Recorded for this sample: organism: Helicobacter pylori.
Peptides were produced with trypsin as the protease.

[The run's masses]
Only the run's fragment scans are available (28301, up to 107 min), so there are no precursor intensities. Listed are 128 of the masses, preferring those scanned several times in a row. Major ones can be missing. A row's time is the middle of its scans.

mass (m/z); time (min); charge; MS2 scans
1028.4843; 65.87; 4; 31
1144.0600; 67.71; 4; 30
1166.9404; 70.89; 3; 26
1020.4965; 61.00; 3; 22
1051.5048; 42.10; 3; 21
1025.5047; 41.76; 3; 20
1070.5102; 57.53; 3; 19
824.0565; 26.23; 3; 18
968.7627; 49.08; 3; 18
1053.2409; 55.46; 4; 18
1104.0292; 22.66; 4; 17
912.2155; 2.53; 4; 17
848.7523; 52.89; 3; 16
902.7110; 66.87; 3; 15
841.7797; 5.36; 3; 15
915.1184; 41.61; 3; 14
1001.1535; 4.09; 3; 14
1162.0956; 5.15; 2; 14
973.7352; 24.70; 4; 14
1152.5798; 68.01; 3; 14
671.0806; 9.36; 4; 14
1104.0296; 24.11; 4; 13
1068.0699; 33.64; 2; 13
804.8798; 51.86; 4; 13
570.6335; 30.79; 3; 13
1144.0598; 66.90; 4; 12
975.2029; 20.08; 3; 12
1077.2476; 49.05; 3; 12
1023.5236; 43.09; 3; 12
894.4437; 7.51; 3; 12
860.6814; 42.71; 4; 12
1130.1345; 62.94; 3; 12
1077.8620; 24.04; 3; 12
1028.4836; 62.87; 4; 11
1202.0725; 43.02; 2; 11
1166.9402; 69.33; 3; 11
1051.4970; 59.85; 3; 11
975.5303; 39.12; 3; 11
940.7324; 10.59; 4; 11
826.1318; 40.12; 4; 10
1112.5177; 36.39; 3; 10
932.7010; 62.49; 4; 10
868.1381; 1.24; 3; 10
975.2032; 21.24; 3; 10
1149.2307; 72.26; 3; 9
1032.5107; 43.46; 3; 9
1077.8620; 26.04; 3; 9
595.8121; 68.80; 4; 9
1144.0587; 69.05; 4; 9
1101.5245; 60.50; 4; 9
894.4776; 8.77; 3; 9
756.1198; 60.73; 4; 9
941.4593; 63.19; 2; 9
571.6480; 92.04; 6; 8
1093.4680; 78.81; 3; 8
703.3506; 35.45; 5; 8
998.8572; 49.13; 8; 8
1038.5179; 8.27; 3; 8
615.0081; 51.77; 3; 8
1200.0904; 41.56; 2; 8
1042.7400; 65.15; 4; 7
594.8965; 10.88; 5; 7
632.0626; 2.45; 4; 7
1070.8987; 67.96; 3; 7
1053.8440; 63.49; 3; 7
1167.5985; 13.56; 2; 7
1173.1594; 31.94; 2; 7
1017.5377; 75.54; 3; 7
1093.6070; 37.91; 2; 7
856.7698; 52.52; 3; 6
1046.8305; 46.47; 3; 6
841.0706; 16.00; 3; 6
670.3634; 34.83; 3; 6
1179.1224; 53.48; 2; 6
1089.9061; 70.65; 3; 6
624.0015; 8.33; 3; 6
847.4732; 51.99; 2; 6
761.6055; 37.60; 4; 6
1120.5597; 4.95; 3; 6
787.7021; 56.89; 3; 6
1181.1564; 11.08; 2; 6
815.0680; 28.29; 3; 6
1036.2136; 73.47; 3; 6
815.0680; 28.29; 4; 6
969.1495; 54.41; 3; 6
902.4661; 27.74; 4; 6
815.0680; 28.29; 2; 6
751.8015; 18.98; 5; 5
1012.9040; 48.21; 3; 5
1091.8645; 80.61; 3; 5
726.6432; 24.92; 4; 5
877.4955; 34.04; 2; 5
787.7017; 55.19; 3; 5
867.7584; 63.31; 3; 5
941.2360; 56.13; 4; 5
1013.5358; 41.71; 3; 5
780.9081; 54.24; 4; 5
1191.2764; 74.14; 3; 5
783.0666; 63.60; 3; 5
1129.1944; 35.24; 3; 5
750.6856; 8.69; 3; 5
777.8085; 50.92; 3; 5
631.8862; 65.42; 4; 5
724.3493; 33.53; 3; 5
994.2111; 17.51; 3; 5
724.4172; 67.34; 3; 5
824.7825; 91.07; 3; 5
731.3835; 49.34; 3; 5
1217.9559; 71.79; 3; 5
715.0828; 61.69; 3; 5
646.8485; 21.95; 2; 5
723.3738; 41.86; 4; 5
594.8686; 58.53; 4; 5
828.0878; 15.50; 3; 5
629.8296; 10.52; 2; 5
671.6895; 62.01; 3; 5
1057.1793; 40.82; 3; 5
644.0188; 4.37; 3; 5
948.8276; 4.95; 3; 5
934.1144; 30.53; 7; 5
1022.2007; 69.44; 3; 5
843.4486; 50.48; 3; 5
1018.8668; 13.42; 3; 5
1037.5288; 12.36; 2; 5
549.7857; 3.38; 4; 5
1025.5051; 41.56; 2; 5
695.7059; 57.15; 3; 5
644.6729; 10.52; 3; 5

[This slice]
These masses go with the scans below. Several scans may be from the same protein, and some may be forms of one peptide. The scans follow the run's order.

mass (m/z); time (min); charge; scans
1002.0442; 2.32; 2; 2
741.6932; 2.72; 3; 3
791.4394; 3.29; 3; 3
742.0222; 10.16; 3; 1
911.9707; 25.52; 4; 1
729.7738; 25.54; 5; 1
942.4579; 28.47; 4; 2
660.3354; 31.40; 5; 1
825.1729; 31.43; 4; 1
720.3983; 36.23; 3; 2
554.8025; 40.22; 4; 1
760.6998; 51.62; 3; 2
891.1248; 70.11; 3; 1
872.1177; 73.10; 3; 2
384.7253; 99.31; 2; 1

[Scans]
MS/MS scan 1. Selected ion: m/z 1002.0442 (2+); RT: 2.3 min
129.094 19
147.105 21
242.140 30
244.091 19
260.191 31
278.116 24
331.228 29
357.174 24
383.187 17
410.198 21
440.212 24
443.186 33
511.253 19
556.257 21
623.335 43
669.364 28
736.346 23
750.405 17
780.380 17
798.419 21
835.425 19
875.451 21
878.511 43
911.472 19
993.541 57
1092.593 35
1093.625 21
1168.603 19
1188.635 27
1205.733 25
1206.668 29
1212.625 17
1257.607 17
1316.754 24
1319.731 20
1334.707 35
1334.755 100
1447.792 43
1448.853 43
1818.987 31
Potential peptides:
1) IAGANEIEIVDRVYEALK (90%)
Assigned peaks: 244.09 is internal NE, 331.23 is y3, 357.17 is internal NEI, 410.20 is b5-NH3, 623.34 is y5, 669.36 is b7, 780.38 is b8-H2O, 878.51 is y7, 911.47 is b9, 993.54 is y8, 1092.59 is y9, 1334.76 is y11, 1447.79 is y12, 1818.99 is y16

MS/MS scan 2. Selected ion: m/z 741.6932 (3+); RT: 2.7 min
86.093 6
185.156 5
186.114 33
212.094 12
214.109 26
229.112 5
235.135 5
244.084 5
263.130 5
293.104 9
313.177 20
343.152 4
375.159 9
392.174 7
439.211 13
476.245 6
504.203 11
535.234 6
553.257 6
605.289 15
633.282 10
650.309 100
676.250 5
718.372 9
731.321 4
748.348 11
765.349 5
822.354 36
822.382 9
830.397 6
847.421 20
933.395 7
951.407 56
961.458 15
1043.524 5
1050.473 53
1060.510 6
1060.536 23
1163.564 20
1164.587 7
Potential peptides:
1) NVVYEIENVLVEGDPNYEK (99%)
Assigned peaks: 439.21 is y3, 476.25 is b4, 504.20 is internal PNYE, 535.23 is internal YEIE, 553.26 is y4, 605.29 is b5, 633.28 is y5-NH3, 650.31 is y5, 718.37 is b6, 765.35 is y6, 822.35 is y7, 830.40 is b7-NH3, 847.42 is b7, 933.40 is y8-H2O, 951.41 is y8, 961.46 is b8, 1043.52 is b9-NH3, 1050.47 is y9, 1060.54 is b9, 1163.56 is y10

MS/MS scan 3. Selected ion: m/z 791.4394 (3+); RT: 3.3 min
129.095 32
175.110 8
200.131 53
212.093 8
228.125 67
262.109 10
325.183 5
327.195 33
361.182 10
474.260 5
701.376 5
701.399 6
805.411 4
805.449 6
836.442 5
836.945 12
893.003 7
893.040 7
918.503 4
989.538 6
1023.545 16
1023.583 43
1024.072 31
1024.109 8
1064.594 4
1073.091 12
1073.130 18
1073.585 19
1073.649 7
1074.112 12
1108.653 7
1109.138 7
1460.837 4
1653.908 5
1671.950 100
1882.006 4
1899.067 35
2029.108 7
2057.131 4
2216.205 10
Potential peptides:
1) [Carbamidomethyl]-VAVFNLPNLNNLAITNYIRR (20%)
2) [Carbamidomethyl]-VAVFNLPNLNNLAITNYLRR (20%)
I/L variants: identical fragment masses.
Assigned peaks (first sequence): 701.40 is b6, 893.00 is y15²⁺, 918.50 is y7-NH3, 989.54 is y8-NH3, 1023.58 is y17²⁺, 1064.59 is y18-NH3²⁺, 1073.09 is y18²⁺, 1073.59 is y18²⁺ 13C, 1460.84 is y12, 1653.91 is y14-H2O, 1671.95 is y14, 1882.01 is y16-NH3, 1899.07 is y16, 2029.11 is y17-NH3, 2216.21 is y19

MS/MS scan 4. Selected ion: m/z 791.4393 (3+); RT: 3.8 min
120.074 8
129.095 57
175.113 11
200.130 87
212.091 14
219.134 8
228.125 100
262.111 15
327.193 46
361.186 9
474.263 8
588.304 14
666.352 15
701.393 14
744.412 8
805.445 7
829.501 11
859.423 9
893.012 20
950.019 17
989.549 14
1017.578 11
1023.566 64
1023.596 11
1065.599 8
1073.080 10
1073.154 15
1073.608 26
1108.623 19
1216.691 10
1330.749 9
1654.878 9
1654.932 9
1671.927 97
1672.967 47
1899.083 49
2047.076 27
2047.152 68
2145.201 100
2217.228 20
Potential peptides:
1) [Carbamidomethyl]-VAVFNLPNLNNLAITNYIRR (20%)
2) [Carbamidomethyl]-VAVFNLPNLNNLAITNYLRR (20%)
I/L variants: identical fragment masses.
Assigned peaks (first sequence): 361.19 is internal VFN, 474.26 is b4, 588.30 is b5, 666.35 is internal PNLNNL, 701.39 is b6, 805.45 is y6-NH3, 893.01 is y15²⁺, 950.02 is y16²⁺, 989.55 is y8-NH3, 1023.57 is y17²⁺, 1073.08 is y18²⁺, 1108.62 is y19²⁺, 1216.69 is y10-NH3, 1330.75 is y11-NH3, 1654.88 is y14-NH3, 1671.93 is y14, 1899.08 is y16, 2145.20 is y18

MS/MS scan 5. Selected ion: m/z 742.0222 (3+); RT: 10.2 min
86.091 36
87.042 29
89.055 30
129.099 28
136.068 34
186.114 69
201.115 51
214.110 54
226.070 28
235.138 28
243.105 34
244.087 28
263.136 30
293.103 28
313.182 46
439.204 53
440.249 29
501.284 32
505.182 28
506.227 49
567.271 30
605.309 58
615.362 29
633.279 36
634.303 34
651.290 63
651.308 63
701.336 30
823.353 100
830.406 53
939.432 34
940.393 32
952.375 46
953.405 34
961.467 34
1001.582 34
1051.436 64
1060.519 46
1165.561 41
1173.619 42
Compared with scan 2, this peptide measures about 0.99 Da heavier. Shared peaks include that scan's b8 and b9. Moved by the same mass: that scan's y5 to 651.29, y7 to 823.35, y8 to 952.38.
Potential peptides:
1) NVVYEIENVLVEGDPN[Deamidated]YEK (65%)
Assigned peaks: 129.10 is y1-H2O, 313.18 is b3, 633.28 is y5-H2O, 651.29 is y5, 701.34 is b6-NH3, 823.35 is y7, 830.41 is b7-NH3, 952.38 is y8, 961.47 is b8, 1051.44 is y9, 1060.52 is b9, 1173.62 is b10

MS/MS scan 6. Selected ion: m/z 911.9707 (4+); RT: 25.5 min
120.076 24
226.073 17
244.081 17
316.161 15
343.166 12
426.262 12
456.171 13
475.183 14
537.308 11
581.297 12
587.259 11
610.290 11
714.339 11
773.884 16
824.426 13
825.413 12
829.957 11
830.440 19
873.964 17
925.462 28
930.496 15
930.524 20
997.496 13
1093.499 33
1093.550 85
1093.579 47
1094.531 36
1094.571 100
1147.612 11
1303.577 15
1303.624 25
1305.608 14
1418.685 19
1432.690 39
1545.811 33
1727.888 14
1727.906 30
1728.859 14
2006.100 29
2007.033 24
Potential peptides:
1) KPSINKFDTDSQAIISLFVSSSSVPATTLNDYAK (60%)
Assigned peaks: 343.17 is internal LND, 610.29 is y5, 824.43 is y7, 829.96 is b15²⁺, 925.46 is y8, 930.50 is b8, 1093.55 is y10, 1432.69 is b13, 1545.81 is b14, 1727.89 is b16-H2O, 1728.86 is b16-NH3, 2006.10 is b18

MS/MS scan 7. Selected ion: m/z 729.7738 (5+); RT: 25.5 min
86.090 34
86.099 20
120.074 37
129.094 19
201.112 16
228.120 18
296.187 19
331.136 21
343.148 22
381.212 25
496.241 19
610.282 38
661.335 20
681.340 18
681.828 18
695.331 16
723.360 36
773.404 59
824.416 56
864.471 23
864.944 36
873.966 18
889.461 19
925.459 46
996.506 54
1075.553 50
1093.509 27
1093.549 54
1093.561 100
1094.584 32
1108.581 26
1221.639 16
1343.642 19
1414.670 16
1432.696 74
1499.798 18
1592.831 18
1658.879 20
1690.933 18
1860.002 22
Potential peptides:
1) KPSINKFDTDSQAIISLFVSSSSVPATTLNDYAK (90%)
Assigned peaks: 381.21 is y3, 496.24 is y4, 610.28 is y5, 681.34 is b12²⁺, 723.36 is y6, 773.40 is b14²⁺, 824.42 is y7, 864.94 is b16-NH3²⁺, 925.46 is y8, 996.51 is y9, 1075.55 is y10-H2O, 1093.55 is y10, 1343.64 is b12-H2O, 1432.70 is b13, 1658.88 is b15

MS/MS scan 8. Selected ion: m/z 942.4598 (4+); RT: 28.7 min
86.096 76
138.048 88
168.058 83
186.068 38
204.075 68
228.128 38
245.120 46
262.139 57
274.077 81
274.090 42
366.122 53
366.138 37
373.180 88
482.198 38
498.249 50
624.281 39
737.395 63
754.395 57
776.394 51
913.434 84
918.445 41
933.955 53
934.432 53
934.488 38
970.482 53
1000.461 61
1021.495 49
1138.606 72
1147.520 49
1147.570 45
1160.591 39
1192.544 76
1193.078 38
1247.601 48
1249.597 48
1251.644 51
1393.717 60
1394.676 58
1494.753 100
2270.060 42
Potential peptides:
1) DLDSINLSEVALIGGGGDSSPFQTFVFSHSQEAVDK (90%)
Assigned peaks: 86.10 is L/I immonium, 262.14 is y2, 482.20 is internal HSQE, 776.39 is y7, 913.43 is y8, 933.96 is y16²⁺, 970.48 is y28³⁺, 1000.46 is y9, 1147.52 is y10, 1192.54 is y23²⁺, 2270.06 is y21

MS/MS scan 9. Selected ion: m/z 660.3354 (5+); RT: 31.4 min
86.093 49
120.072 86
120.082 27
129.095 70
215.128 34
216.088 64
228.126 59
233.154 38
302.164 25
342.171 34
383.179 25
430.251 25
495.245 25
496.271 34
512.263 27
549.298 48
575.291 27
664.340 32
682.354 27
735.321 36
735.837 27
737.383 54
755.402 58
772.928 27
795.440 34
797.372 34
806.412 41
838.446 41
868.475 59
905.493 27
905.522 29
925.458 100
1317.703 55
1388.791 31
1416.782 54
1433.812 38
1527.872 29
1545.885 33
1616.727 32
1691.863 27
Potential peptides:
1) LNNAVKDIKSSFVQFLTNTFSTGSYQLM[Oxidation]K (35%)
Assigned peaks: 120.08 is F immonium, 342.17 is b3, 737.38 is b7-H2O, 755.40 is b7, 772.93 is b14²⁺, 838.45 is b23³⁺, 868.48 is b8, 925.46 is y8-H2O, 1317.70 is b12, 1388.79 is a13, 1416.78 is b13

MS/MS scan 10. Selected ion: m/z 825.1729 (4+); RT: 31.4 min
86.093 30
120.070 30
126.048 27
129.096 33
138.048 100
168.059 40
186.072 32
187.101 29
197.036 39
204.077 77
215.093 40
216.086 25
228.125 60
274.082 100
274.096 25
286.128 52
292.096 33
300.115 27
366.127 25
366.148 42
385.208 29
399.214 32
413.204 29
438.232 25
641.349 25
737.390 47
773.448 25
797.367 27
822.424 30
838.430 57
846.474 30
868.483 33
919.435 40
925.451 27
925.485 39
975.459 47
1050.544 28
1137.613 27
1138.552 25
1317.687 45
Potential peptides: no reliable match

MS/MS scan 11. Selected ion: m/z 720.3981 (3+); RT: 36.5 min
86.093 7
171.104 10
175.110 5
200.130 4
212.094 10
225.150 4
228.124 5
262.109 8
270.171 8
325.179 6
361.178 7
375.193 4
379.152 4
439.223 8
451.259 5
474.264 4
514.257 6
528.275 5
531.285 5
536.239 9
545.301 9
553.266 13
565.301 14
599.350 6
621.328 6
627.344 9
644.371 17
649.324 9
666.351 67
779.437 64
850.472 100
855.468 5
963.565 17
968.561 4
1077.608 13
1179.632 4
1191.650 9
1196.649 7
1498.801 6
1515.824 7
Potential peptides:
1) VAVFNLPNLNNLAITNYIR (50%)
2) VAVFNLPNLNNLAITNYLR (50%)
I/L variants: identical fragment masses.
Assigned peaks (first sequence): 86.09 is L/I immonium, 451.26 is y3, 514.26 is b5-NH3, 531.29 is b5, 553.27 is internal PNLNN, 565.30 is y4, 627.34 is b6-NH3, 644.37 is b6, 649.32 is y5-NH3, 666.35 is y5, 779.44 is y6, 850.47 is y7, 855.47 is b8, 963.57 is y8, 968.56 is b9, 1077.61 is y9, 1179.63 is b11-NH3, 1191.65 is y10, 1196.65 is b11, 1498.80 is y13-NH3, 1515.82 is y13

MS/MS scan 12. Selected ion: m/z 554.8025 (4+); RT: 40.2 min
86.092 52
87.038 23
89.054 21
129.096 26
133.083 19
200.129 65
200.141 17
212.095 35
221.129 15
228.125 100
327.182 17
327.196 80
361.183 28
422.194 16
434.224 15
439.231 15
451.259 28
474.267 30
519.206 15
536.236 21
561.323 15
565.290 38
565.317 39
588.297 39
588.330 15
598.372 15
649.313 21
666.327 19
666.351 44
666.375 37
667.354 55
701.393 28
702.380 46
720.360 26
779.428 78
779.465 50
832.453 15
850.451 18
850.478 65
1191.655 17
Potential peptides:
1) [Carbamidomethyl]-VAVFNLPNLNNLAITNYIR (20%)
2) [Carbamidomethyl]-VAVFNLPNLNNLAITNYLR (20%)
I/L variants: identical fragment masses.
Assigned peaks (first sequence): 200.14 is a2, 327.20 is b3, 361.18 is internal VFN, 451.26 is y3, 474.27 is b4, 565.32 is y4, 649.31 is y5-NH3, 666.35 is y5, 701.39 is b6, 779.43 is y6, 832.45 is y7-H2O, 850.48 is y7, 1191.66 is y10

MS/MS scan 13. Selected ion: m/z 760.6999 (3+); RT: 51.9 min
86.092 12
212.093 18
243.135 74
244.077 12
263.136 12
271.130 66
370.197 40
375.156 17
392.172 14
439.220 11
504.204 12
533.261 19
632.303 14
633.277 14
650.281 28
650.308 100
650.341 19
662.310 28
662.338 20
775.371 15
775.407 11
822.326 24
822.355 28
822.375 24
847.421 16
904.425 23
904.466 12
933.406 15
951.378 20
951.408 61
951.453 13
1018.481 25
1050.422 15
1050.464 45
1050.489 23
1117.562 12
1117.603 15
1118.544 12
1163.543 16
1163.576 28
Compared with scan 2, the neutral mass is about 57.02 Da heavier. Shared peaks include that scan's y3, y5, y7, y8, y9 and y10. Moved by the same mass: that scan's b4 to 533.26, b5 to 662.31, b6 to 775.41, b7 to 904.43, b8 to 1018.48.
Potential peptides:
1) [Carbamidomethyl]-NVVYEIENVLVEGDPNYEK (65%)
Assigned peaks: 263.14 is internal VY, 439.22 is y3, 504.20 is internal PNYE, 533.26 is b4, 632.30 is y5-H2O, 633.28 is y5-NH3, 650.31 is y5, 662.31 is b5, 775.41 is b6, 822.36 is y7, 904.43 is b7, 933.41 is y8-H2O, 951.41 is y8, 1018.48 is b8, 1050.46 is y9, 1117.56 is b9, 1163.54 is y10

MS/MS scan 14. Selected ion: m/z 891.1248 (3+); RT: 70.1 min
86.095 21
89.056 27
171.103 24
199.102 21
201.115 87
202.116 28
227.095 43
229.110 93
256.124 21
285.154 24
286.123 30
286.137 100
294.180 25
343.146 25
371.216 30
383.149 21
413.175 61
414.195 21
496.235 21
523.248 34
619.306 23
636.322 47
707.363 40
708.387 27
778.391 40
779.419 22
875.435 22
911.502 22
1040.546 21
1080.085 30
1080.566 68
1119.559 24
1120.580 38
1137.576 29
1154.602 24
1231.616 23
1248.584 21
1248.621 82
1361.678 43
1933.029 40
Potential peptides:
1) DLGINPEWISK[Carbamidomethyl]IENLNAALNDFK (20%)
2) DLGINPE[Carbamidomethyl]WISKIENLNAALNDFK (10%)
3) [Carbamidomethyl]-DLGINPEWISKIENLNAALNDFK (5%)
The site of the modification is ambiguous.
Assigned peaks (first sequence): 86.10 is L/I immonium, 285.15 is internal GIN, 286.14 is b3, 294.18 is y2, 414.20 is internal ALND, 496.24 is b5-NH3, 523.25 is y4, 619.31 is y5-NH3, 636.32 is y5, 707.36 is y6, 778.39 is y7, 875.44 is y8-NH3, 1119.56 is y10, 1231.62 is y11-NH3, 1248.62 is y11, 1361.68 is y12, 1933.03 is y16

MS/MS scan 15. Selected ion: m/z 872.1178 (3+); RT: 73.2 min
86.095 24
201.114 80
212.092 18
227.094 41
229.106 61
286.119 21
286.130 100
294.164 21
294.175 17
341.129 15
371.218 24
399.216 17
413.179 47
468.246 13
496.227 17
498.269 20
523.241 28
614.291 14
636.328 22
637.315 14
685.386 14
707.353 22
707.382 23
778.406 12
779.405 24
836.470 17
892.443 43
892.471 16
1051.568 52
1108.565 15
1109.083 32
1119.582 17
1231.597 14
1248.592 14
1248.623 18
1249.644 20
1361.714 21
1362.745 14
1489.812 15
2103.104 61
Potential peptides:
1) DLGINPEWISKIENLNAALNDFK (90%)
Assigned peaks: 86.10 is L/I immonium, 399.22 is b4, 636.33 is y5, 707.38 is y6, 778.41 is y7, 836.47 is y15-H2O²⁺, 892.44 is y8, 1051.57 is y18²⁺, 1108.57 is y19²⁺, 1119.58 is y10, 1231.60 is y11-NH3, 1248.62 is y11, 1361.71 is y12, 1489.81 is y13

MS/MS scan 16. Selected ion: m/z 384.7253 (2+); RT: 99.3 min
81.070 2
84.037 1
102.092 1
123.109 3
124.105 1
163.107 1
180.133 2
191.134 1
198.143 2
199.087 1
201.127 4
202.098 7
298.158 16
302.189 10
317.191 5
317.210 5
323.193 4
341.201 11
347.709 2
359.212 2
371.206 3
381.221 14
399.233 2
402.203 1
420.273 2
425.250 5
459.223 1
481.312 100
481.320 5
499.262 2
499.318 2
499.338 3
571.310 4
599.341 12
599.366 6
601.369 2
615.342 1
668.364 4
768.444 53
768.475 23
Potential peptides: unidentified

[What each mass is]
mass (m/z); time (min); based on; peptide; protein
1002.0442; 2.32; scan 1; IAGANEIEIVDRVYEALK; Acriflavin resistance protein (A0AAE5U7J2)
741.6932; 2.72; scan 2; NVVYEIENVLVEGDPNYEK; rpoA
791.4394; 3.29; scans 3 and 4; [Carbamidomethyl]-VAVFNLPNLNNLAITNYIRR (only a guess); cagA, if the peptide is right
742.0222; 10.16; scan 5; NVVYEIENVLVEGDPN[Deamidated]YEK (uncertain); rpoA, if the peptide is right
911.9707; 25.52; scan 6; KPSINKFDTDSQAIISLFVSSSSVPATTLNDYAK (uncertain); Acriflavin resistance protein (A0AAE5U7J2), if the peptide is right
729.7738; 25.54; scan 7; KPSINKFDTDSQAIISLFVSSSSVPATTLNDYAK; Acriflavin resistance protein (A0AAE5U7J2)
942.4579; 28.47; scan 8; DLDSINLSEVALIGGGGDSSPFQTFVFSHSQEAVDK; a variant or close relative of Acriflavin resistance protein (A0AAE5U7J2)
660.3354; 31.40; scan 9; LNNAVKDIKSSFVQFLTNTFSTGSYQLM[Oxidation]K (only a guess); a variant or close relative of cagA, if the peptide is right
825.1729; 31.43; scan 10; not assigned; -
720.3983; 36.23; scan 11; VAVFNLPNLNNLAITNYIR (I or L uncertain); cagA
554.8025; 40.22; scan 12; [Carbamidomethyl]-VAVFNLPNLNNLAITNYIR (only a guess); cagA, if the peptide is right
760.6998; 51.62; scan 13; [Carbamidomethyl]-NVVYEIENVLVEGDPNYEK (uncertain); rpoA, if the peptide is right
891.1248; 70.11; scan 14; DLGINPEWISK[Carbamidomethyl]IENLNAALNDFK (only a guess); cagA, if the peptide is right
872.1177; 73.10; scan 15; DLGINPEWISKIENLNAALNDFK; cagA
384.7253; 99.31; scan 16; not assigned; -

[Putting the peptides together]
- Scans 1, 7 and 8: 3 peptides of Acriflavin resistance protein (BB406_04130, A0AAE5U7J2) or of its close relatives. Scan 6 may belong here too.
- Scans 11 and 15: 2 peptides of Cag pathogenicity island protein (cagA, Q9RF16). These scans cover residues 536-554 and 729-751 of its 1173 residues. Scans 3, 4, 9, 12 and 14 may belong here too.